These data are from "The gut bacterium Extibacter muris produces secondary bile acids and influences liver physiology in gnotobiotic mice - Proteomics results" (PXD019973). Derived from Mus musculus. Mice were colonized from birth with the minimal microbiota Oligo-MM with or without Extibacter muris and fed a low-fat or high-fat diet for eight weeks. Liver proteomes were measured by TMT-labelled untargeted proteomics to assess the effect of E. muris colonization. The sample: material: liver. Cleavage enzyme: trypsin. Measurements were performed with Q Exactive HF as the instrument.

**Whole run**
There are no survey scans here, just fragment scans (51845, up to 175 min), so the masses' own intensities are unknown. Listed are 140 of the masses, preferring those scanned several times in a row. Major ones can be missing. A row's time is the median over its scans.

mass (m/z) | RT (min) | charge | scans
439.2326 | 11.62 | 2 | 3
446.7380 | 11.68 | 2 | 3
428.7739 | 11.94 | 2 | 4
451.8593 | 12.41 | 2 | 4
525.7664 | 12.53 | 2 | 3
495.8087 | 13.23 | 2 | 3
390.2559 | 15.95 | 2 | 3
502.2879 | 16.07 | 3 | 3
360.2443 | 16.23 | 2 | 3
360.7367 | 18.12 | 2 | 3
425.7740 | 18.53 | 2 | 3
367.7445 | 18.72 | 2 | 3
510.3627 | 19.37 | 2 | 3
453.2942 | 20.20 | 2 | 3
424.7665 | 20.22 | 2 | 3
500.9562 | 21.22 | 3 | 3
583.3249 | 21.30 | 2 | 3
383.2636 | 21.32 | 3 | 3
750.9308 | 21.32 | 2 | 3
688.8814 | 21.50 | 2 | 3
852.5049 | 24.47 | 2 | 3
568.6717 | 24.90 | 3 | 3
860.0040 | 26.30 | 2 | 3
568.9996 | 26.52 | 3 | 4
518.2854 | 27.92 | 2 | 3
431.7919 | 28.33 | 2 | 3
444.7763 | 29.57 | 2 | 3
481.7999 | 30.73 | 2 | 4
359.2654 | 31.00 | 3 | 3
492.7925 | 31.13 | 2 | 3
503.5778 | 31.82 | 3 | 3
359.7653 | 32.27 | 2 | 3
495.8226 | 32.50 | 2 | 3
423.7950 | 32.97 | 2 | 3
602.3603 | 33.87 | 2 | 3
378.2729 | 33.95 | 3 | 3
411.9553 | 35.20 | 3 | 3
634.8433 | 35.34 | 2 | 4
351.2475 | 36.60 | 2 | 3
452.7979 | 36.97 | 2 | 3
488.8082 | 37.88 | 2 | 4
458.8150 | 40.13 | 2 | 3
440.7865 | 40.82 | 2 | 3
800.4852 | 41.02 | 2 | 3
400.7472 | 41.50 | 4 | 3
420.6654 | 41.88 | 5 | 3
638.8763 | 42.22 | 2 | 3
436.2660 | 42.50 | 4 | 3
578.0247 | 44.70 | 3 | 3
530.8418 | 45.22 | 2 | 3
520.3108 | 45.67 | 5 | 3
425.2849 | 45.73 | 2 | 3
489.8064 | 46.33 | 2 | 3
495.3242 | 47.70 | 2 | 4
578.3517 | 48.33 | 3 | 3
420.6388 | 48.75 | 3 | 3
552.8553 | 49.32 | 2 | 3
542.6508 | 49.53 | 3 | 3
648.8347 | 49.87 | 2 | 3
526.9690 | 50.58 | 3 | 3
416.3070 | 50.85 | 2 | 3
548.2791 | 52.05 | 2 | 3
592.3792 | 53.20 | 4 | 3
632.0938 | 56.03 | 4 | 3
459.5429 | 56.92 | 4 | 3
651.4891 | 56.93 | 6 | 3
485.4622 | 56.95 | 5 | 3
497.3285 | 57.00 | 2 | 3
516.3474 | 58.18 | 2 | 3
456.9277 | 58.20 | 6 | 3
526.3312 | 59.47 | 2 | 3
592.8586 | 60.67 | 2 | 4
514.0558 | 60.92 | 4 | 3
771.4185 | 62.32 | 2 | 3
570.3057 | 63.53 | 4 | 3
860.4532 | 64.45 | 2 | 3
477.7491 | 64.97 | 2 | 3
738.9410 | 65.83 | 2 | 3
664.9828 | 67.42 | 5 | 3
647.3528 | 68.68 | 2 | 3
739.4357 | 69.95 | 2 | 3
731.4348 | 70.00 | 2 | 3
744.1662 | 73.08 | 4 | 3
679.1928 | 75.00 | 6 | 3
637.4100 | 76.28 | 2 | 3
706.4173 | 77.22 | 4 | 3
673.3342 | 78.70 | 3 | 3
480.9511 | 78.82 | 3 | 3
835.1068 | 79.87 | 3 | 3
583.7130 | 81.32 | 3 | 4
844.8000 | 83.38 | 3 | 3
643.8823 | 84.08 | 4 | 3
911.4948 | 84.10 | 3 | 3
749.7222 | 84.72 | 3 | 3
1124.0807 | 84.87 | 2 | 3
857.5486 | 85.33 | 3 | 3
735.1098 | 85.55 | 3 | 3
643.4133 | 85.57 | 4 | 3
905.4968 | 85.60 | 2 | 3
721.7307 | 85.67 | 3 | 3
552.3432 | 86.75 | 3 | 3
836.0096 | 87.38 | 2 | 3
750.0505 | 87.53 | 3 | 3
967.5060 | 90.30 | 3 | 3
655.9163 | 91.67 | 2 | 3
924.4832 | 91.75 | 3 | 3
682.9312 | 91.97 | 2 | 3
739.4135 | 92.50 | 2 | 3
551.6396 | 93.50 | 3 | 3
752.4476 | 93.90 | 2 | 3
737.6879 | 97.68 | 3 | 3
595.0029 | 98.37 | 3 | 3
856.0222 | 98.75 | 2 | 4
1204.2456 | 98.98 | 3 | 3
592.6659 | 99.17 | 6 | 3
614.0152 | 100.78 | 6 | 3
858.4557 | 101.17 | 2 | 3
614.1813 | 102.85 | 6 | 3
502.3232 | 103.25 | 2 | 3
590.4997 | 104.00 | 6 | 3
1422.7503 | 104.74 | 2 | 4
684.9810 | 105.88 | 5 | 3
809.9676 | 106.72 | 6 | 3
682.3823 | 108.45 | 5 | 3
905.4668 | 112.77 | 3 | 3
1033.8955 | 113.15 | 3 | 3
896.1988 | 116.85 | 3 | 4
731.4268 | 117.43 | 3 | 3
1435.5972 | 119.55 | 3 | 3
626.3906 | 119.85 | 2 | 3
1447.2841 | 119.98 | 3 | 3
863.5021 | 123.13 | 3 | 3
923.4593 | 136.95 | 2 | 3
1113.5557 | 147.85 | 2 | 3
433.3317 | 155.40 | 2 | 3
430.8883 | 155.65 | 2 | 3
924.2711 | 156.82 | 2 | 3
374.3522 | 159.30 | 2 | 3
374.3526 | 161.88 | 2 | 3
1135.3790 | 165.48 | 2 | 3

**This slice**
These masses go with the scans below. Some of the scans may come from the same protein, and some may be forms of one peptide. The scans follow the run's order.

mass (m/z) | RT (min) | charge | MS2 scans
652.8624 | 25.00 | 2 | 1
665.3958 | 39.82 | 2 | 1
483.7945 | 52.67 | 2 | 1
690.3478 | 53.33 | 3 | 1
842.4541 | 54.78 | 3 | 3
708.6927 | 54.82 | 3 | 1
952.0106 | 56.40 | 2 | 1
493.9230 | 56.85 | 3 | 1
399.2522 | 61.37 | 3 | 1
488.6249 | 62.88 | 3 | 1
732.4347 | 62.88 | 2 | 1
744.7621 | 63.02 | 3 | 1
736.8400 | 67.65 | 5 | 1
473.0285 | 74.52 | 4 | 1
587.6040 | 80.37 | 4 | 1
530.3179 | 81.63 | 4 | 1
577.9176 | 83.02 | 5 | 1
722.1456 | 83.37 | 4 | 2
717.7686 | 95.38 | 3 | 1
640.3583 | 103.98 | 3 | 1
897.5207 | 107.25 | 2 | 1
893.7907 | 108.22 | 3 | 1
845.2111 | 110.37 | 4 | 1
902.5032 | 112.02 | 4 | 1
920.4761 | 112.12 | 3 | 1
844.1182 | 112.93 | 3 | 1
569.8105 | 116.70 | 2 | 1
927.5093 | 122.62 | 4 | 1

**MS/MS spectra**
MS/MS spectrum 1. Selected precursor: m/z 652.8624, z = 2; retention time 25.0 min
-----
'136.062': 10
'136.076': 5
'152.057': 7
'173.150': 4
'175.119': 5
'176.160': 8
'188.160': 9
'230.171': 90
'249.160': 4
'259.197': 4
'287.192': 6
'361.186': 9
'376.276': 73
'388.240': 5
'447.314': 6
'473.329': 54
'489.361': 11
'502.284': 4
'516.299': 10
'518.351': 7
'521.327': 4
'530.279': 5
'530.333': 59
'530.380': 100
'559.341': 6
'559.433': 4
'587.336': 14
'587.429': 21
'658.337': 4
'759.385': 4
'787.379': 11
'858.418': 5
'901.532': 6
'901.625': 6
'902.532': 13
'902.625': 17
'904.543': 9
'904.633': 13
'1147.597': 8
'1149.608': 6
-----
Fragment assignments: 376.276 is y1+, 447.314 is y2+, 518.351 is y3+, 287.192 is b1+, 530.279 is b3+, 658.337 is b4+, 787.379 is b5+, 858.418 is b6+, 259.197 is a1+, 502.284 is a3+, 759.385 is a5+, 230.171 is cleaved tag
Candidate: [TMT6plex]-GNEQEAAK[TMT6plex], 0.99
From: Thyroid hormone receptor-associated protein 3 (Thrap3, Q569Z6)

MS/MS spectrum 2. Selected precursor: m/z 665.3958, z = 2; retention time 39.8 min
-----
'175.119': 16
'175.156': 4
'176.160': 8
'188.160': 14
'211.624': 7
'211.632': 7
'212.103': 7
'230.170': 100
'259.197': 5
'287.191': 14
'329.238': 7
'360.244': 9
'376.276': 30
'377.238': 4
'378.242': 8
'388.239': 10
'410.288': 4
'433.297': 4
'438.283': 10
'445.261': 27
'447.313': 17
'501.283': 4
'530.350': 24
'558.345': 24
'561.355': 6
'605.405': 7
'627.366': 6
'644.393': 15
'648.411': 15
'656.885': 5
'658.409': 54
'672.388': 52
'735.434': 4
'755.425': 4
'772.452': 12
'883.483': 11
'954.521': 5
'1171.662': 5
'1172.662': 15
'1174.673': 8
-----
Fragment assignments: 376.276 is y1+, 447.313 is y2+, 561.355 is y3+, 658.409 is y4+, 772.452 is y5+, 287.191 is b1+, 388.239 is b2+, 445.261 is b3+, 558.345 is b4+, 672.388 is b5+, 883.483 is b7+, 954.521 is b8+, 755.425 is y5-NH3+, 259.197 is a1+, 360.244 is a2+, 530.350 is a4+, 644.393 is a5+, 656.885 is precursor-NH3++, 212.103 is int. NP, 230.170 is cleaved tag
Candidate: [TMT6plex]-GTGLNPNAK[TMT6plex], 0.99
From: La-related protein 4 (Larp4, Q8BWW4)

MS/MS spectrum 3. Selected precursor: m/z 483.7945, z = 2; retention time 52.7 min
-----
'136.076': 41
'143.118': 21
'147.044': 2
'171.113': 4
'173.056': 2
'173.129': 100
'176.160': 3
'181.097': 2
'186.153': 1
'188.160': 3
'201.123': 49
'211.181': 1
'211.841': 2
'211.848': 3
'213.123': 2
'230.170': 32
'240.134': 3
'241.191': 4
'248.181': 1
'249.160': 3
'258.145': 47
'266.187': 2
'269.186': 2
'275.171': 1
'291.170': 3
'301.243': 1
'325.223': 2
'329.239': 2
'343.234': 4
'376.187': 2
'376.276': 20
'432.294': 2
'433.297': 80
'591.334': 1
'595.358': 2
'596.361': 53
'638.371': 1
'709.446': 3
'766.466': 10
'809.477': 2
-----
Fragment assignments: 376.276 is y1+, 433.297 is y2+, 596.361 is y3+, 709.446 is y4+, 766.466 is y5+, 201.123 is b2+, 258.145 is b3+, 240.134 is b3-H2O+, 173.129 is a2+, 143.118 is int. LG-CO, 171.113 is int. LG, 136.076 is imm(Y), 230.170 is cleaved tag
Candidate: SLGLYGK[TMT6plex], 0.95
From: Glutathione S-transferase P 1 (Gstp1, P19157) (or a close relative)

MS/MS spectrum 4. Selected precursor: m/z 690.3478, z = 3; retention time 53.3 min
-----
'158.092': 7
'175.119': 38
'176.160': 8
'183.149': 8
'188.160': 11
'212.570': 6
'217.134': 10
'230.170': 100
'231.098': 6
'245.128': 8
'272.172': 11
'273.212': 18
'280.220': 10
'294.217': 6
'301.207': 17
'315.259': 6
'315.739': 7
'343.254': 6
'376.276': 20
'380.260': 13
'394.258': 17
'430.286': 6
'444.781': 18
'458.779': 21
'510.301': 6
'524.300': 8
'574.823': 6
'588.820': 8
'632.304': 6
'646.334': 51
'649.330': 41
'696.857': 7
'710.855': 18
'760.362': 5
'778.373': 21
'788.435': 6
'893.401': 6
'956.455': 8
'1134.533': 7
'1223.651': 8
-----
Fragment assignments: 175.119 is y1+, 649.330 is y5+, 778.373 is y6+, 893.401 is y7+, 294.217 is b1++, 394.258 is b3++, 458.779 is b4++, 524.300 is b5++, 588.820 is b6++, 646.334 is b7++, 710.855 is b8++, 158.092 is y1-NH3+, 632.304 is y5-NH3+, 760.362 is y6-H2O+, 217.134 is int. PF-CO, 231.098 is int. TE, 245.128 is int. PF, 230.170 is cleaved tag
Candidate: [TMT6plex]-K[TMT6plex]AEEMEDEPFTER, 0.99
From: Thyroid hormone receptor-associated protein 3 (Thrap3, Q569Z6)

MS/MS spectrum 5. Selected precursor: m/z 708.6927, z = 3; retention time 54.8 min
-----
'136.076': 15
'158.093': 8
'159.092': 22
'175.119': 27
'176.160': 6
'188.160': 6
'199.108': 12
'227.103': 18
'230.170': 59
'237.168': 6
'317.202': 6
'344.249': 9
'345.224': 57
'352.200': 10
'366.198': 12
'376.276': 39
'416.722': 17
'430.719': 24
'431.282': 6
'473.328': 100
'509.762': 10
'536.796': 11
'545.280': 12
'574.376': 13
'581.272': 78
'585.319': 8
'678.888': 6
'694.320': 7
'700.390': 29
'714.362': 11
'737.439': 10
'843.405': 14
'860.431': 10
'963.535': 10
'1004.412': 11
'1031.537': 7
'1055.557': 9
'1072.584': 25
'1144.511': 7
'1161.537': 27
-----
Fragment assignments: 376.276 is y1+, 473.328 is y2+, 237.168 is y2++, 574.376 is y3+, 737.439 is y4+, 963.535 is y6+, 317.202 is b1+, 366.198 is b4++, 860.431 is b5+, 430.719 is b5++, 1161.537 is b7+, 581.272 is b7++, 694.320 is b9++, 585.319 is b3-NH3+, 714.362 is b4-NH3+, 843.405 is b5-NH3+, 1144.511 is b7-NH3+, 199.108 is int. TP, 227.103 is int. PE, 136.076 is imm(Y), 159.092 is imm(W), 230.170 is cleaved tag
Candidate: [TMT6plex]-SREEEWDPEYTPK[TMT6plex], 0.99
From: Thyroid hormone receptor-associated protein 3 (Thrap3, Q569Z6)

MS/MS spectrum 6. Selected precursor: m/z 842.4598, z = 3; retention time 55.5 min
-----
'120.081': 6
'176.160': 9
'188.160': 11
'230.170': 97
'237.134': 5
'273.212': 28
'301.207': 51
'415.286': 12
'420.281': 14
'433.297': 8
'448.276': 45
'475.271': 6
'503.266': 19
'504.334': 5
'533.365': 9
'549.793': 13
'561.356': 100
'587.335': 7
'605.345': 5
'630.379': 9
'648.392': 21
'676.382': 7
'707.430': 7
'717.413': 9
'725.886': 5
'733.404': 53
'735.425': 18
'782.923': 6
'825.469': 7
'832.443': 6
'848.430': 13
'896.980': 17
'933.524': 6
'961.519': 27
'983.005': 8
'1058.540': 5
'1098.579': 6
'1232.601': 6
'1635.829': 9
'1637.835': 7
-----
Fragment assignments: 504.334 is y2+, 676.382 is y4+, 733.404 is y5+, 301.207 is b1+, 448.276 is b2+, 561.356 is b3+, 648.392 is b4+, 735.425 is b5+, 961.519 is b7+, 1098.579 is b8+, 549.793 is b8++, 782.923 is b12++, 630.379 is b4-H2O+, 717.413 is b5-H2O+, 725.886 is b11-NH3++, 273.212 is a1+, 420.281 is a2+, 533.365 is a3+, 707.430 is a5+, 933.524 is a7+, 237.134 is int. HV, 415.286 is int. GK[TMT6plex], 587.335 is int. GN[Deamidated]GK[TMT6plex], 120.081 is imm(F), 230.170 is cleaved tag
Candidate: [TMT6plex]-AFLSSPEHVNRPINGN[Deamidated]GK[TMT6plex]Q selected as M+1, 0.85
From: Glutathione S-transferase P 1 (Gstp1, P19157) (or a close relative)

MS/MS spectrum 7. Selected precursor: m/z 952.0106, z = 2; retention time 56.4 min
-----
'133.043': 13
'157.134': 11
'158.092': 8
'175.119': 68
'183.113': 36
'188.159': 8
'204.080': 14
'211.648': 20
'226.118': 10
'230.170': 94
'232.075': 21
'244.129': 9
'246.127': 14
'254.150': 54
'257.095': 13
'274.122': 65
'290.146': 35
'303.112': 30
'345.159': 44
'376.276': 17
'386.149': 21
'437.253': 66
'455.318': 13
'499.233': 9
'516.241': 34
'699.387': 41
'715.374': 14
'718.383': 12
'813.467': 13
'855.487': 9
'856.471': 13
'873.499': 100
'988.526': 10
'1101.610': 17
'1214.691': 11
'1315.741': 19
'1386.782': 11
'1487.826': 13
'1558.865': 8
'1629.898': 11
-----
Fragment assignments: 175.119 is y1+, 290.146 is y2+, 516.241 is y4+, 873.499 is y5+, 988.526 is y6+, 1101.610 is y7+, 1214.691 is y8+, 1315.741 is y9+, 1386.782 is y10+, 1487.826 is y11+, 1558.865 is y12+, 1629.898 is y13+, 274.122 is b2+, 345.159 is b3+, 158.092 is y1-NH3+, 855.487 is y5-H2O+, 856.471 is y5-NH3+, 499.233 is b5-H2O+, 246.127 is a2+, 204.080 is int. C[Carbamidomethyl]A-CO, 226.118 is int. AAT-H2O, 232.075 is int. C[Carbamidomethyl]A, 244.129 is int. AAT, 303.112 is int. C[Carbamidomethyl]AA, 455.318 is int. K[TMT6plex]P, 699.387 is int. DK[TMT6plex]PE, 133.043 is imm(C(cam)), 230.170 is cleaved tag
Candidate: LC[Carbamidomethyl]AATATILDK[TMT6plex]PEDR, 0.99
From: D-dopachrome decarboxylase (Ddt, O35215)

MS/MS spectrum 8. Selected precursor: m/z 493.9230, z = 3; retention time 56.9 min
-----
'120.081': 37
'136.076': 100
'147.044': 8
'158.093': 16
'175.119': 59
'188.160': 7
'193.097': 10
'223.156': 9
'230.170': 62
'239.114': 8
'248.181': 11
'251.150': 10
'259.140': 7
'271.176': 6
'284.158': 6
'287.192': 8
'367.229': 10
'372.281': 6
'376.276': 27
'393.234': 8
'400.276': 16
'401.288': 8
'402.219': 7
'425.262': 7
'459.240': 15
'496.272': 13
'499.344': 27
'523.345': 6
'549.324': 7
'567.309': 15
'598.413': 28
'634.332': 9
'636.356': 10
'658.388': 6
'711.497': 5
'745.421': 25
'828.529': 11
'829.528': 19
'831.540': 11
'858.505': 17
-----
Fragment assignments: 175.119 is y1+, 634.332 is y6+, 367.229 is b1+, 496.272 is b2+, 567.309 is b3+, 284.158 is b3++, 158.093 is y1-NH3+, 120.081 is imm(F), 230.170 is cleaved tag
Candidate: [TMT6plex]-HEAFMPFSAGR selected as M+1, 0.90
From: Cytochrome P450 2D26 (Cyp2d26, Q8CIM7)

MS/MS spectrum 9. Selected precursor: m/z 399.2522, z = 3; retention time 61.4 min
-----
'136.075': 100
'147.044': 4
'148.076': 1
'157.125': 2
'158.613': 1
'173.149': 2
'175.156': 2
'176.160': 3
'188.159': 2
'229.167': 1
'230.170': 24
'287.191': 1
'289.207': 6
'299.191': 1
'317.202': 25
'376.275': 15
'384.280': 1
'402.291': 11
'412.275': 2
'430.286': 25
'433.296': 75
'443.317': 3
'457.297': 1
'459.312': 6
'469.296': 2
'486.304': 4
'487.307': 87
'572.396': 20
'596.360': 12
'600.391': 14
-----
Relative to scan 3, this peptide measures about 229.16 Da heavier. Recurring here: that scan's y1+, y2+ and y3+. Moved by the same mass: that scan's b2+ to 430.286, b3+ to 487.307.
Fragment assignments: 376.275 is y1+, 433.296 is y2+, 596.360 is y3+, 317.202 is b1+, 430.286 is b2+, 487.307 is b3+, 600.391 is b4+, 412.275 is b2-H2O+, 469.296 is b3-H2O+, 289.207 is a1+, 402.291 is a2+, 459.312 is a3+, 572.396 is a4+, 136.075 is imm(Y), 230.170 is cleaved tag
Candidate: [TMT6plex]-SLGLYGK[TMT6plex], 0.99
From: Glutathione S-transferase P 1 (Gstp1, P19157) (or a close relative)

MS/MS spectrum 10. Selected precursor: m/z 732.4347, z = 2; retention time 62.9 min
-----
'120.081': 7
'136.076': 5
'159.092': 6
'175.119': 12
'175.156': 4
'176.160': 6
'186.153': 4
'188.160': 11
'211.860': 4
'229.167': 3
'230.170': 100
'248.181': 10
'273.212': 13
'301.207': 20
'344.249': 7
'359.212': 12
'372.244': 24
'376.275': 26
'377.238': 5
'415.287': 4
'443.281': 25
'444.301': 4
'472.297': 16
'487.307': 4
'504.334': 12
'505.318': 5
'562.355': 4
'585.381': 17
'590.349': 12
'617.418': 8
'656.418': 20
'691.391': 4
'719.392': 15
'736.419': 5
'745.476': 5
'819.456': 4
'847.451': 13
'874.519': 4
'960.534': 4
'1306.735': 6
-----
Fragment assignments: 376.275 is y1+, 504.334 is y2+, 617.418 is y3+, 745.476 is y4+, 874.519 is y5+, 301.207 is b1+, 372.244 is b2+, 443.281 is b3+, 590.349 is b4+, 719.392 is b5+, 847.451 is b6+, 960.534 is b7+, 487.307 is y2-NH3+, 273.212 is a1+, 344.249 is a2+, 415.287 is a3+, 562.355 is a4+, 819.456 is a6+, 120.081 is imm(F), 230.170 is cleaved tag
Candidate: [TMT6plex]-AAAFEQLQK[TMT6plex], 0.99
From: Mitochondrial import receptor subunit TOM70 (Tomm70, Q9CZW5)

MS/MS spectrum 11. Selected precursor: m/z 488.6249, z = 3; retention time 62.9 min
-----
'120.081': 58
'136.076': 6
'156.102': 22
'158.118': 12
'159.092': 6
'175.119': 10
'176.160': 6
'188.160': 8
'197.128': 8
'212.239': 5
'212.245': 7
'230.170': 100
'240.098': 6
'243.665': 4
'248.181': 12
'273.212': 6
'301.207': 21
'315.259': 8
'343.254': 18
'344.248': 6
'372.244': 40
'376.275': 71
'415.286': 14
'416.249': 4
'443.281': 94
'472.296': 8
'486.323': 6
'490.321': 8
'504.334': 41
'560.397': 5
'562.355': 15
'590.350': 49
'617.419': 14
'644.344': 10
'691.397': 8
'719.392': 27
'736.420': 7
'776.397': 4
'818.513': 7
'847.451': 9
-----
Same neutral mass as scan 10, in a different charge state and at about the same time. Shared peaks include that scan's b2+, b3+, b4+, b5+, b6+, y1+, y2+ and y3+.
Fragment assignments: 376.275 is y1+, 504.334 is y2+, 617.419 is y3+, 301.207 is b1+, 372.244 is b2+, 443.281 is b3+, 590.350 is b4+, 719.392 is b5+, 847.451 is b6+, 486.323 is y2-H2O+, 273.212 is a1+, 344.248 is a2+, 415.286 is a3+, 562.355 is a4+, 691.397 is a5+, 120.081 is imm(F), 230.170 is cleaved tag
Candidate: [TMT6plex]-AAAFEQLQK[TMT6plex], 0.99
From: Mitochondrial import receptor subunit TOM70 (Tomm70, Q9CZW5)

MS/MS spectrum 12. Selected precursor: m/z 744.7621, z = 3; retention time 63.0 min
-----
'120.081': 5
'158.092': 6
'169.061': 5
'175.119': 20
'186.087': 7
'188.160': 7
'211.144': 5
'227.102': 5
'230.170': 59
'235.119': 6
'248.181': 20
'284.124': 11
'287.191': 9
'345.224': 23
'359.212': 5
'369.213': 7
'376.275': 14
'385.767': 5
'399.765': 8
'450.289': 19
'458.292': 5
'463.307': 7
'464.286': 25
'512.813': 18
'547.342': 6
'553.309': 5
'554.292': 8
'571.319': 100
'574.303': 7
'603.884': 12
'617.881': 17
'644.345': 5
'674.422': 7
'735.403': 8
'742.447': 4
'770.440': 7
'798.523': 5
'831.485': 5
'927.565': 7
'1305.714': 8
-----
Fragment assignments: 175.119 is y1+, 345.224 is y3+, 571.319 is y5+, 1305.714 is y12+, 287.191 is b1+, 798.523 is b4+, 399.765 is b4++, 927.565 is b5+, 464.286 is b5++, 512.813 is b6++, 617.881 is b8++, 674.422 is b9++, 831.485 is b12++, 158.092 is y1-NH3+, 553.309 is y5-H2O+, 554.292 is y5-NH3+, 211.144 is int. PL, 227.102 is int. EP, 284.124 is int. PEG, 230.170 is cleaved tag
Candidate: [TMT6plex]-GPGK[TMT6plex]EPPLLAQDPEGIR, 0.99
From: Apolipoprotein A-V (Apoa5, Q8C7G5)

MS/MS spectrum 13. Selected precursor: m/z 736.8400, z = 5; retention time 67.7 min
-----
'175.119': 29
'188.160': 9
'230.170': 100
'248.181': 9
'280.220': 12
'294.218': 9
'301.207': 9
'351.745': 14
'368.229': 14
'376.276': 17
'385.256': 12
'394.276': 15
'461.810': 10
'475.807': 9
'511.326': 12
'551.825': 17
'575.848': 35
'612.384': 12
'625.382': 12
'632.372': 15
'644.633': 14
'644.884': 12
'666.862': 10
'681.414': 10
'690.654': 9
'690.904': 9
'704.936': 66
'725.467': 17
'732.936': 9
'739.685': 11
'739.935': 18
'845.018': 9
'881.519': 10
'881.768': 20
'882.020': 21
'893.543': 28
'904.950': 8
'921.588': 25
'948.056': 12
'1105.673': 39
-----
Fragment assignments: 175.119 is y1+, 385.256 is y3+, 612.384 is y5+, 725.467 is y6+, 921.588 is y8+, 1105.673 is y10+, 845.018 is y13++, 893.543 is y14++, 294.218 is b1++, 394.276 is b3++, 475.807 is b4++, 511.326 is b5++, 575.848 is b6++, 625.382 is b7++, 948.056 is b10++, 632.372 is b10+++, 368.229 is y3-NH3+, 681.414 is int. PPK[TMT6plex]E, 230.170 is cleaved tag
Candidate: [TMT6plex]-K[TMT6plex]LSYAEVC[Carbamidomethyl]QK[TMT6plex]PPK[TMT6plex]EPSPVLVQPLR, 0.99
From: La-related protein 4 (Larp4, Q8BWW4)

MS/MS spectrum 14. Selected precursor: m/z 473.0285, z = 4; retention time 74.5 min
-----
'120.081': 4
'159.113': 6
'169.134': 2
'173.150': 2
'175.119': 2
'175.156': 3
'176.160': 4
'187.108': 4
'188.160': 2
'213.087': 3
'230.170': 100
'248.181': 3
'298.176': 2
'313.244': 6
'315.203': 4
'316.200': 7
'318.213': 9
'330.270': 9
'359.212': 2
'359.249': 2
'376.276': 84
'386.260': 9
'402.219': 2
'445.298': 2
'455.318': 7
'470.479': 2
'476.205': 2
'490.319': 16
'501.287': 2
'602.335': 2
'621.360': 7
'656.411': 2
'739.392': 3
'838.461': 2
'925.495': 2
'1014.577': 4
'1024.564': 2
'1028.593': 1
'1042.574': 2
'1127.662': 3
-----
Fragment assignments: 376.276 is y1+, 490.319 is y2+, 621.360 is y3+, 187.108 is b2+, 656.411 is b6+, 1042.574 is b10+, 359.249 is y1-NH3+, 359.212 is y4-NH3++, 1024.564 is b10-H2O+, 159.113 is a2+, 1014.577 is a10+, 230.170 is cleaved tag
Candidate: VSVTIRPGMTLLMNK[TMT6plex], 0.90
From: D-dopachrome decarboxylase (Ddt, O35215)

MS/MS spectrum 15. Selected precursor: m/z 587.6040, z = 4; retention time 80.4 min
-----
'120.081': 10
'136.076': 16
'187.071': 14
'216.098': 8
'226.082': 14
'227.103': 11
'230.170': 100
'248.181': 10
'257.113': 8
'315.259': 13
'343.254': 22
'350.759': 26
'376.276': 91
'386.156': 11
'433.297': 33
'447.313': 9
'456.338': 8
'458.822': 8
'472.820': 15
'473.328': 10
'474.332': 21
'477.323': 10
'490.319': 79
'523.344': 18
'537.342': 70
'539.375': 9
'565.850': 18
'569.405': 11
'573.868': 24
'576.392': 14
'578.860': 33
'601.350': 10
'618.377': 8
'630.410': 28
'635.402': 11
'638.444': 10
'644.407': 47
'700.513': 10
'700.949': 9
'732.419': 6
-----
Fragment assignments: 376.276 is y1+, 433.297 is y2+, 490.319 is y3+, 618.377 is y4+, 732.419 is y5+, 343.254 is b1+, 700.513 is b2+, 350.759 is b2++, 472.820 is b4++, 537.342 is b5++, 644.407 is b7++, 700.949 is b8++, 601.350 is y4-NH3+, 578.860 is b6-H2O++, 635.402 is b7-H2O++, 315.259 is a1+, 216.098 is int. SQ, 120.081 is imm(F), 230.170 is cleaved tag
Candidate: [TMT6plex]-LK[TMT6plex]PFETLLSQNQGGK[TMT6plex], 0.99
From: Glutathione S-transferase P 1 (Gstp1, P19157) (or a close relative)

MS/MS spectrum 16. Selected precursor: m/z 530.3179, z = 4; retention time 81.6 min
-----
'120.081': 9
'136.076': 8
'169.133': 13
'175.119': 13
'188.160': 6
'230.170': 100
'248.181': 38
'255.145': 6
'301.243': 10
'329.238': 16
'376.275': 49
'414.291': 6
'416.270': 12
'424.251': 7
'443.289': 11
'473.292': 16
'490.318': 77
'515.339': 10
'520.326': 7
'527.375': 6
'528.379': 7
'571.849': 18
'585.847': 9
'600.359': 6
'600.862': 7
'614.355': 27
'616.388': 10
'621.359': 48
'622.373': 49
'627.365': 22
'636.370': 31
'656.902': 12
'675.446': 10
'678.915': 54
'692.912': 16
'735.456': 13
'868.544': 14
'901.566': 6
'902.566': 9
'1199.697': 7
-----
Compared with scan 14, the neutral mass is about 229.16 Da heavier. The peaks in common include scan 14's y1+, y2+ and y3+. Shifted by that mass: that scan's b2+ to 416.270.
Fragment assignments: 376.275 is y1+, 490.318 is y2+, 621.359 is y3+, 329.238 is b1+, 416.270 is b2+, 515.339 is b3+, 616.388 is b4+, 443.289 is b6++, 520.326 is b8++, 585.847 is b9++, 636.370 is b10++, 692.912 is b11++, 473.292 is y2-NH3+, 868.544 is b6-NH3+, 627.365 is b10-H2O++, 301.243 is a1+, 230.170 is cleaved tag
Candidate: [TMT6plex]-VSVTIRPGMTLLMNK[TMT6plex], 0.99
From: D-dopachrome decarboxylase (Ddt, O35215)

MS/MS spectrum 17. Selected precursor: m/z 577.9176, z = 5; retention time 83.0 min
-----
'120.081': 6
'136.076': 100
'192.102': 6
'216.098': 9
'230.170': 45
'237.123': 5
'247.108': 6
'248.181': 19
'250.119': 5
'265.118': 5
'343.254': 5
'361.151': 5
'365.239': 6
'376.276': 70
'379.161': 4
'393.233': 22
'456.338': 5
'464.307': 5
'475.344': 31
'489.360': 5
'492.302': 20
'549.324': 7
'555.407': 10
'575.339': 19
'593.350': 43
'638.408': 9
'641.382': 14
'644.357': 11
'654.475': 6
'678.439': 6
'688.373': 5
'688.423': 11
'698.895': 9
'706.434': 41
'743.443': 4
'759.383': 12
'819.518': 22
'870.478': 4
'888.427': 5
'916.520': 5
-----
Fragment assignments: 376.276 is y1+, 475.344 is y2+, 638.408 is y3+, 641.382 is y7++, 698.895 is y8++, 393.233 is b1+, 492.302 is b2+, 593.350 is b3+, 706.434 is b4+, 819.518 is b5+, 575.339 is b3-H2O+, 688.423 is b4-H2O+, 365.239 is a1+, 464.307 is a2+, 678.439 is a4+, 216.098 is int. TN, 237.123 is int. YT-CO, 247.108 is int. YT-H2O, 265.118 is int. YT, 361.151 is int. YTN-H2O, 379.161 is int. YTN, 644.357 is int. N[Deamidated]GK[TMT6plex]N, 136.076 is imm(Y), 230.170 is cleaved tag
Candidate: [TMT6plex]-YVTLIYTNYEN[Deamidated]GK[TMT6plex]NDYVK[TMT6plex], 0.85
From: Glutathione S-transferase P 1 (Gstp1, P19157)

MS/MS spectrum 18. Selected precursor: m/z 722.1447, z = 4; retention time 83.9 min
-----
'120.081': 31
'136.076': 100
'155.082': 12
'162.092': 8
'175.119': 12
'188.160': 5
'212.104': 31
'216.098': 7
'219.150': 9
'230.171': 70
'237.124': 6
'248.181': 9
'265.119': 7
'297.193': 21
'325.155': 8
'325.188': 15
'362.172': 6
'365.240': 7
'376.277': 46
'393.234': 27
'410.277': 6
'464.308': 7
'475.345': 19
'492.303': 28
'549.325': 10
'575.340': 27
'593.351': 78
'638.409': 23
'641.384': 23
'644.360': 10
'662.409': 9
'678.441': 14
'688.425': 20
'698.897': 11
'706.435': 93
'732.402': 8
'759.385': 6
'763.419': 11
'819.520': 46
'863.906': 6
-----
The same neutral mass as scan 17, at another charge. Recurring here: that scan's b3+, b4+, b5+, y1+, y2+, y3+, y7++ and y8++.
Fragment assignments: 376.277 is y1+, 475.345 is y2+, 638.409 is y3+, 641.384 is y7++, 698.897 is y8++, 763.419 is y9++, 393.234 is b1+, 492.303 is b2+, 593.351 is b3+, 706.435 is b4+, 819.520 is b5+, 575.340 is b3-H2O+, 688.425 is b4-H2O+, 365.240 is a1+, 464.308 is a2+, 678.441 is a4+, 216.098 is int. TN, 237.124 is int. YT-CO, 265.119 is int. YT, 644.360 is int. N[Deamidated]GK[TMT6plex]N, 136.076 is imm(Y), 230.171 is cleaved tag
Candidate: [TMT6plex]-YVTLIYTNYEN[Deamidated]GK[TMT6plex]NDYVK[TMT6plex], 0.98
From: Glutathione S-transferase P 1 (Gstp1, P19157)

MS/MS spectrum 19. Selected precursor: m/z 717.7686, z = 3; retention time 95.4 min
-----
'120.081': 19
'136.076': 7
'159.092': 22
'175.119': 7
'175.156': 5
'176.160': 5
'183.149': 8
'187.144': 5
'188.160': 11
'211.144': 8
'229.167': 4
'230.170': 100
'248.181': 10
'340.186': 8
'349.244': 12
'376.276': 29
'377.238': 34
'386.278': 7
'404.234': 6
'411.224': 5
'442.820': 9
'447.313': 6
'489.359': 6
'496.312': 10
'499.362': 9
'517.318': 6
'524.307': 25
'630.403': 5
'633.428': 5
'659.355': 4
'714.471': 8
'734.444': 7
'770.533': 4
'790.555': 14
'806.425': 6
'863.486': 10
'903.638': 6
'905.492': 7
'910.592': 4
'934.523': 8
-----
Fragment assignments: 376.276 is y1+, 790.555 is y3+, 903.638 is y4+, 377.238 is b1+, 524.307 is b2+, 734.444 is b4+, 863.486 is b5+, 934.523 is b6+, 349.244 is a1+, 496.312 is a2+, 183.149 is int. PL-CO, 211.144 is int. PL, 340.186 is int. PLE, 411.224 is int. PLEA, 120.081 is imm(F), 159.092 is imm(W), 230.170 is cleaved tag
Candidate: [TMT6plex]-FFPLEAWQIGK[TMT6plex]K[TMT6plex], 0.99
From: D-dopachrome decarboxylase (Ddt, O35215)

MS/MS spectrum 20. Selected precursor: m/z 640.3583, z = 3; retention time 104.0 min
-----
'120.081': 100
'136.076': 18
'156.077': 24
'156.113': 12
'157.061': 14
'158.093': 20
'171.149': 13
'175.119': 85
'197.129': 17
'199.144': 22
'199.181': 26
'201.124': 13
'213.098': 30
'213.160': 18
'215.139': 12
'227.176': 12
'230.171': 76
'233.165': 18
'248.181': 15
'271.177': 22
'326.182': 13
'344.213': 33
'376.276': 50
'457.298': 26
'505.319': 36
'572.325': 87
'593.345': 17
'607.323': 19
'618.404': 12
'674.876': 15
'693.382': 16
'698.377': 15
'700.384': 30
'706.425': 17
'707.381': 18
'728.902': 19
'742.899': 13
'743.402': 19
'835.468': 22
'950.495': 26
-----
Fragment assignments: 175.119 is y1+, 593.345 is y5+, 706.425 is y6+, 835.468 is y7+, 950.495 is y8+, 344.213 is b1+, 457.298 is b2+, 572.325 is b3+, 700.384 is b4+, 607.323 is b8++, 707.381 is b10++, 742.899 is b11++, 158.093 is y1-NH3+, 271.177 is y2-NH3+, 698.377 is b10-H2O++, 201.124 is int. LS, 120.081 is imm(F), 230.171 is cleaved tag, 743.402 is b11++ 13C
Candidate: [TMT6plex]-NLDQLRDELSAFIR, 0.99
From: Apolipoprotein A-V (Apoa5, Q8C7G5)

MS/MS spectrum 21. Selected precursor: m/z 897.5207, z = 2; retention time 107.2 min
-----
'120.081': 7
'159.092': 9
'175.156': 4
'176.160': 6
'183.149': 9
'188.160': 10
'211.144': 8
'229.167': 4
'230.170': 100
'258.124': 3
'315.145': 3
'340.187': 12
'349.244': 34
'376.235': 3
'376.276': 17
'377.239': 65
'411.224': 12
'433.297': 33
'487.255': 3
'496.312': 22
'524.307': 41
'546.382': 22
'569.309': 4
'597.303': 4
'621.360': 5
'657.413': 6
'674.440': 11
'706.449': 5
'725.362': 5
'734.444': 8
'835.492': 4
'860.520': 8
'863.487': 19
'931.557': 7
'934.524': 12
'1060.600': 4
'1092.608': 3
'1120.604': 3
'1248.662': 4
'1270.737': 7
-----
Compared with scan 19, this peptide measures about 357.26 Da lighter. Recurring here: scan 19's b1+, b2+, b4+, b5+, b6+ and y1+. Moved by the same mass: that scan's y3+ to 433.297 (y2+ here), y4+ to 546.382 (y3+ here).
Fragment assignments: 376.276 is y1+, 433.297 is y2+, 546.382 is y3+, 674.440 is y4+, 860.520 is y5+, 931.557 is y6+, 1060.600 is y7+, 1270.737 is y9+, 377.239 is b1+, 524.307 is b2+, 621.360 is b3+, 734.444 is b4+, 863.487 is b5+, 934.524 is b6+, 1120.604 is b7+, 1248.662 is b8+, 657.413 is y4-NH3+, 349.244 is a1+, 496.312 is a2+, 706.449 is a4+, 835.492 is a5+, 1092.608 is a7+, 183.149 is int. PL-CO, 211.144 is int. PL, 258.124 is int. AW, 315.145 is int. WQ, 340.187 is int. PLE, 411.224 is int. PLEA, 487.255 is int. FPLE, 597.303 is int. PLEAW, 725.362 is int. PLEAWQ, 120.081 is imm(F), 159.092 is imm(W), 230.170 is cleaved tag
Candidate: [TMT6plex]-FFPLEAWQIGK[TMT6plex], 0.99
From: D-dopachrome decarboxylase (Ddt, O35215)

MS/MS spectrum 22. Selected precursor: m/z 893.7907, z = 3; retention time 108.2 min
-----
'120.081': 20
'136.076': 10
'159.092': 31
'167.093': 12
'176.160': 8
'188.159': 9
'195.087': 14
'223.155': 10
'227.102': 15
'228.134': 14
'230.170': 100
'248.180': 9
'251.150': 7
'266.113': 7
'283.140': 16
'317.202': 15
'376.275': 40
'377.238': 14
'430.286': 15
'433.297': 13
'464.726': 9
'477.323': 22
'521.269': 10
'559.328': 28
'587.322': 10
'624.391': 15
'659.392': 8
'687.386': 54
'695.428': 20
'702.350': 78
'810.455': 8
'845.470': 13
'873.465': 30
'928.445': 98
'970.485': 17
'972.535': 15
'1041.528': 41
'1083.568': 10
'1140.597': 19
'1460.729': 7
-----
Fragment assignments: 376.275 is y1+, 477.323 is y2+, 624.391 is y3+, 695.428 is y4+, 810.455 is y5+, 970.485 is y6+, 1083.568 is y7+, 317.202 is b1+, 430.286 is b2+, 559.328 is b3+, 687.386 is b4+, 873.465 is b5+, 972.535 is b6+, 659.392 is a4+, 845.470 is a5+, 120.081 is imm(F), 159.092 is imm(W), 230.170 is cleaved tag
Candidate: [TMT6plex]-SLEQWVTEEAGHLC[Carbamidomethyl]DAFTK[TMT6plex], 0.99
From: Cytochrome P450 2D26 (Cyp2d26, Q8CIM7)

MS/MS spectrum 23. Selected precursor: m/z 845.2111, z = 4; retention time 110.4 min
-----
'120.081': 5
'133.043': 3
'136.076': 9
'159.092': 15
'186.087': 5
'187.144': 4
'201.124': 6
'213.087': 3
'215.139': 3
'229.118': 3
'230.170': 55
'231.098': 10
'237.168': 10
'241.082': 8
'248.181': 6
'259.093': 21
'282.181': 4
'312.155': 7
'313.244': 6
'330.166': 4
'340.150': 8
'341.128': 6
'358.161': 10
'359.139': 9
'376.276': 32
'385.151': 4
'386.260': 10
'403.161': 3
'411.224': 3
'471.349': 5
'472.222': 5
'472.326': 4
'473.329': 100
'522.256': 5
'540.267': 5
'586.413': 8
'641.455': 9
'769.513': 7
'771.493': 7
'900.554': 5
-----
Fragment assignments: 376.276 is y1+, 473.329 is y2+, 237.168 is y2++, 586.413 is y3+, 771.493 is y5+, 259.093 is b2+, 358.161 is b3+, 241.082 is b2-H2O+, 340.150 is b3-H2O+, 540.267 is b5-H2O+, 231.098 is a2+, 330.166 is a3+, 186.087 is int. QG, 187.144 is int. TI-CO, 201.124 is int. VT, 215.139 is int. TI, 229.118 is int. EV, 341.128 is int. PTC[Carbamidomethyl]-H2O, 359.139 is int. PTC[Carbamidomethyl], 385.151 is int. DTW-H2O, 403.161 is int. DTW, 471.349 is int. LK[TMT6plex], 472.222 is int. PTC[Carbamidomethyl]L, 641.455 is int. GLLK[TMT6plex], 133.043 is imm(C(cam)), 136.076 is imm(Y), 159.092 is imm(W), 230.170 is cleaved tag
Candidate: EEVVTIDTWMQGLLK[TMT6plex]PTC[Carbamidomethyl]LYGQLPK[TMT6plex], 0.90
From: Glutathione S-transferase P 1 (Gstp1, P19157) (or a close relative)

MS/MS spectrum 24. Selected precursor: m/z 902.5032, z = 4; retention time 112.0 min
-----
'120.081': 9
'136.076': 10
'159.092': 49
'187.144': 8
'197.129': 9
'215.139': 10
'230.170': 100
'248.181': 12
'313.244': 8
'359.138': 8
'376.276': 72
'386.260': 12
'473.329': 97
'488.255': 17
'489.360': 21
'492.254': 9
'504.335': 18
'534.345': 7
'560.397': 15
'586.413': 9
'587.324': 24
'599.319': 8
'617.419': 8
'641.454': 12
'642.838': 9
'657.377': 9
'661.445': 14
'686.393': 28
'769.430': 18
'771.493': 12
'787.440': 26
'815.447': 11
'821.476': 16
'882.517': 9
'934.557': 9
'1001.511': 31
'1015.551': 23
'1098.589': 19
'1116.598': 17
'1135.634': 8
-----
Against scan 23, the neutral mass is about 229.17 Da heavier. The peaks in common include that scan's y1+, y2+, y3+ and y5+. Shifted by that mass: that scan's b2+ to 488.255, b3+ to 587.324.
Fragment assignments: 376.276 is y1+, 473.329 is y2+, 586.413 is y3+, 771.493 is y5+, 934.557 is y6+, 488.255 is b2+, 587.324 is b3+, 686.393 is b4+, 787.440 is b5+, 1015.551 is b7+, 1116.598 is b8+, 769.430 is b5-H2O+, 882.517 is b6-H2O+, 1098.589 is b8-H2O+, 187.144 is int. TI-CO, 197.129 is int. TI-H2O, 215.139 is int. TI, 359.138 is int. PTC[Carbamidomethyl], 641.454 is int. GLLK[TMT6plex], 136.076 is imm(Y), 159.092 is imm(W), 230.170 is cleaved tag
Candidate: [TMT6plex]-EEVVTIDTWMQGLLK[TMT6plex]PTC[Carbamidomethyl]LYGQLPK[TMT6plex], 0.90
From: Glutathione S-transferase P 1 (Gstp1, P19157) (or a close relative)

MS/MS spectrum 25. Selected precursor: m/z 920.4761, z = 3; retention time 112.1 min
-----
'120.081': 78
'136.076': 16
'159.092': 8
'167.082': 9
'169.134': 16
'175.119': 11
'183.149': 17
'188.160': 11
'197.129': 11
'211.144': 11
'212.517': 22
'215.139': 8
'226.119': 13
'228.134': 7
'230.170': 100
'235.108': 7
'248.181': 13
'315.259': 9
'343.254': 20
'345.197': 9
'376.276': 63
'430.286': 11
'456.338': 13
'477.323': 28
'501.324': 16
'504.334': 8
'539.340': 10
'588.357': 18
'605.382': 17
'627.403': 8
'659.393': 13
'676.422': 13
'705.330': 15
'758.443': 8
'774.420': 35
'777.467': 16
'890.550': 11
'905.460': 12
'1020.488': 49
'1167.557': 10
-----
Fragment assignments: 376.276 is y1+, 477.323 is y2+, 605.382 is y3+, 676.422 is y4+, 777.467 is y5+, 890.550 is y6+, 430.286 is b2+, 501.324 is b3+, 588.357 is b4+, 659.393 is b5+, 774.420 is b6+, 905.460 is b7+, 1020.488 is b8+, 1167.557 is b9+, 197.129 is int. LT-H2O, 215.139 is int. LT, 120.081 is imm(F), 230.170 is cleaved tag
Candidate: [TMT6plex]-SIASADMDFNQLEAFLTAQTK[TMT6plex], 0.90
From: COMM domain-containing protein 1 (Commd1, Q8K4M5)

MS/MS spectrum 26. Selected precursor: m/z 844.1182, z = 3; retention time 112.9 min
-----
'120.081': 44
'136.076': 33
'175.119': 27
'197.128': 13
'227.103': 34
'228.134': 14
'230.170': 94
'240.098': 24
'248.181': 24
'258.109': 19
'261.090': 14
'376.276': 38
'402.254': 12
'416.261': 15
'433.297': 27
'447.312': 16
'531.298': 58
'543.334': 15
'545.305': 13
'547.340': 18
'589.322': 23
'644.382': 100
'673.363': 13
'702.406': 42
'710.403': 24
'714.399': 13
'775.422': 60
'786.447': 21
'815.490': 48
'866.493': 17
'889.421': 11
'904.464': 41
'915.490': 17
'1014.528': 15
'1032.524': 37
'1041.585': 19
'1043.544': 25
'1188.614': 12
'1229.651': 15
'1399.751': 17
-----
Fragment assignments: 175.119 is y1+, 416.261 is y3+, 545.305 is y4+, 673.363 is y5+, 786.447 is y6+, 915.490 is y7+, 1043.544 is y8+, 1229.651 is y10+, 1399.751 is y12+, 402.254 is b2+, 531.298 is b3+, 644.382 is b4+, 775.422 is b5+, 904.464 is b6+, 1032.524 is b7+, 1188.614 is b9+, 228.134 is int. QV, 240.098 is int. EQ-H2O, 258.109 is int. EQ, 261.090 is int. ME, 230.170 is cleaved tag
Candidate: [TMT6plex]-TAELMEQVGLSVQELQEQLR, 0.99
From: Apolipoprotein A-V (Apoa5, Q8C7G5)

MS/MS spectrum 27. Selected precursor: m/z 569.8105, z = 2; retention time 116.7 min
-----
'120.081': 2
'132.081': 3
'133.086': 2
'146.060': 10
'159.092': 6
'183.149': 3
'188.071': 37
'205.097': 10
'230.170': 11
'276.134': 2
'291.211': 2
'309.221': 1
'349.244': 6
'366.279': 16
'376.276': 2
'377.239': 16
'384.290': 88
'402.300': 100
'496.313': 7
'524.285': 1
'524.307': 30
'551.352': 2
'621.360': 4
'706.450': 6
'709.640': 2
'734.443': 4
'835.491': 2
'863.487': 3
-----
Relative to scan 21, the neutral mass is about 655.42 Da lighter. Recurring here: scan 21's b1+, b2+, b3+, b4+ and b5+. Shifted by that mass: scan 21's y5+ to 205.097 (y1+ here), y6+ to 276.134 (y2+ here).
Fragment assignments: 205.097 is y1+, 276.134 is y2+, 377.239 is b1+, 524.307 is b2+, 621.360 is b3+, 734.443 is b4+, 863.487 is b5+, 349.244 is a1+, 496.313 is a2+, 706.450 is a4+, 835.491 is a5+, 120.081 is imm(F), 159.092 is imm(W), 230.170 is cleaved tag
Candidate: [TMT6plex]-FFPLEAW, 0.99
From: D-dopachrome decarboxylase (Ddt, O35215)

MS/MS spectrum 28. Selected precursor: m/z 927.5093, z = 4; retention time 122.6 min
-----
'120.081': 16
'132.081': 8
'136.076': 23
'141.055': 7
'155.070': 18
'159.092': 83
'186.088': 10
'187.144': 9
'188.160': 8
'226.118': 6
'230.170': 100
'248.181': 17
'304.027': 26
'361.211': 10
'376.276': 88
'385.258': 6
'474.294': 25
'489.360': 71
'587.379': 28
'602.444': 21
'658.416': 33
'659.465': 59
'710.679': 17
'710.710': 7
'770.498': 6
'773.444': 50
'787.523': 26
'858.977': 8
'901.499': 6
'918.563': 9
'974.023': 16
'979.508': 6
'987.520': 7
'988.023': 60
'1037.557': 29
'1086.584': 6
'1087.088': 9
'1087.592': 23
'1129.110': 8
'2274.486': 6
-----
Fragment assignments: 376.276 is y1+, 489.360 is y2+, 602.444 is y3+, 659.465 is y4+, 787.523 is y5+, 918.563 is y6+, 361.211 is b1+, 474.294 is b2+, 587.379 is b3+, 658.416 is b4+, 773.444 is b5+, 901.499 is b6+, 1086.584 is b8+, 858.977 is b11++, 988.023 is b13++, 1037.557 is b14++, 1087.088 is b15++, 770.498 is y5-NH3+, 987.520 is y15-NH3++, 979.508 is b13-NH3++, 1129.110 is b16-NH3++, 186.088 is int. QG, 159.092 is imm(W), 230.170 is cleaved tag, 1087.592 is b15++ 13C
Candidate: [TMT6plex]-MLLADQGQSWK[TMT6plex]EEVVTIDTWMQGLLK[TMT6plex], 0.99
From: Glutathione S-transferase P 1 (Gstp1, P19157) (or a close relative)

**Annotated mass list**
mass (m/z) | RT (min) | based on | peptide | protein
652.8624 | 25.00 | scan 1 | [TMT6plex]-GNEQEAAK[TMT6plex] | Thrap3
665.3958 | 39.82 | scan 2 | [TMT6plex]-GTGLNPNAK[TMT6plex] | Larp4
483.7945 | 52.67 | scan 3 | SLGLYGK[TMT6plex] | Gstp1 (or a close relative)
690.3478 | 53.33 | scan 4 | [TMT6plex]-K[TMT6plex]AEEMEDEPFTER | Thrap3
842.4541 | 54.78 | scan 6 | [TMT6plex]-AFLSSPEHVNRPINGN[Deamidated]GK[TMT6plex]Q selected as M+1 | Gstp1 (or a close relative)
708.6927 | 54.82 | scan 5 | [TMT6plex]-SREEEWDPEYTPK[TMT6plex] | Thrap3
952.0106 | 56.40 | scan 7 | LC[Carbamidomethyl]AATATILDK[TMT6plex]PEDR | Ddt
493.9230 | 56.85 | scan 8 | [TMT6plex]-HEAFMPFSAGR selected as M+1 | Cyp2d26
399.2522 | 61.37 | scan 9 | [TMT6plex]-SLGLYGK[TMT6plex] | Gstp1 (or a close relative)
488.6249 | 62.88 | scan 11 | [TMT6plex]-AAAFEQLQK[TMT6plex] | Tomm70
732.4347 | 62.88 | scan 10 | [TMT6plex]-AAAFEQLQK[TMT6plex] | Tomm70
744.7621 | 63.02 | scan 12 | [TMT6plex]-GPGK[TMT6plex]EPPLLAQDPEGIR | Apoa5
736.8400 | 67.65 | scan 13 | [TMT6plex]-K[TMT6plex]LSYAEVC[Carbamidomethyl]QK[TMT6plex]PPK[TMT6plex]EPSPVLVQPLR | Larp4
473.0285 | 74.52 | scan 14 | VSVTIRPGMTLLMNK[TMT6plex] | Ddt
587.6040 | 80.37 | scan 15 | [TMT6plex]-LK[TMT6plex]PFETLLSQNQGGK[TMT6plex] | Gstp1 (or a close relative)
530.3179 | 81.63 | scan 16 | [TMT6plex]-VSVTIRPGMTLLMNK[TMT6plex] | Ddt
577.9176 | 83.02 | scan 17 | [TMT6plex]-YVTLIYTNYEN[Deamidated]GK[TMT6plex]NDYVK[TMT6plex] | Gstp1
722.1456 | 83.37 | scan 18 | [TMT6plex]-YVTLIYTNYEN[Deamidated]GK[TMT6plex]NDYVK[TMT6plex] | Gstp1
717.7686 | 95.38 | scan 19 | [TMT6plex]-FFPLEAWQIGK[TMT6plex]K[TMT6plex] | Ddt
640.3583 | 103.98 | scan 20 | [TMT6plex]-NLDQLRDELSAFIR | Apoa5
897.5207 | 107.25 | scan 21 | [TMT6plex]-FFPLEAWQIGK[TMT6plex] | Ddt
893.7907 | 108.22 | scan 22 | [TMT6plex]-SLEQWVTEEAGHLC[Carbamidomethyl]DAFTK[TMT6plex] | Cyp2d26
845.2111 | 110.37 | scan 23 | EEVVTIDTWMQGLLK[TMT6plex]PTC[Carbamidomethyl]LYGQLPK[TMT6plex] | Gstp1 (or a close relative)
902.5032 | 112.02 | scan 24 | [TMT6plex]-EEVVTIDTWMQGLLK[TMT6plex]PTC[Carbamidomethyl]LYGQLPK[TMT6plex] | Gstp1 (or a close relative)
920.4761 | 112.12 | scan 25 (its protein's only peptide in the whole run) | [TMT6plex]-SIASADMDFNQLEAFLTAQTK[TMT6plex] | Commd1 (rests on one peptide)
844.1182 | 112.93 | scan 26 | [TMT6plex]-TAELMEQVGLSVQELQEQLR | Apoa5
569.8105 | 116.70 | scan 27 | [TMT6plex]-FFPLEAW | Ddt
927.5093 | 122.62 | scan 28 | [TMT6plex]-MLLADQGQSWK[TMT6plex]EEVVTIDTWMQGLLK[TMT6plex] | Gstp1 (or a close relative)

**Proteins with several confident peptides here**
- Scans 1, 4 and 5: 3 peptides of Thyroid hormone receptor-associated protein 3 (Thrap3, Q569Z6). These scans cover residues 481-493, 658-665 and 860-872 of its 951 residues.
- Scans 2 and 13: 2 peptides of La-related protein 4 (Larp4, Q8BWW4). These scans cover residues 11-19 and 611-634 of its 719 residues.
- Scans 3, 6, 9, 15, 17, 18, 23, 24 and 28: 6 peptides of Glutathione S-transferase P 1 (Gstp1, P19157). These scans cover residues 20-55, 76-82, 104-121, 127-141 and 192-210 of its 210 residues. 5 of the peptides could also come from a close relative.
- Scans 7, 14, 16, 19, 21 and 27: 5 peptides of D-dopachrome decarboxylase (Ddt, O35215). These scans cover residues 23-52 and 100-111 of its 118 residues.
- Scans 8 and 22: 2 peptides of Cytochrome P450 2D26 (Cyp2d26, Q8CIM7). These scans cover residues 151-169 and 433-443 of its 500 residues.
- Scans 12, 20 and 26: 3 peptides of Apolipoprotein A-V (Apoa5, Q8C7G5). These scans cover residues 72-88, 128-147 and 244-257 of its 368 residues.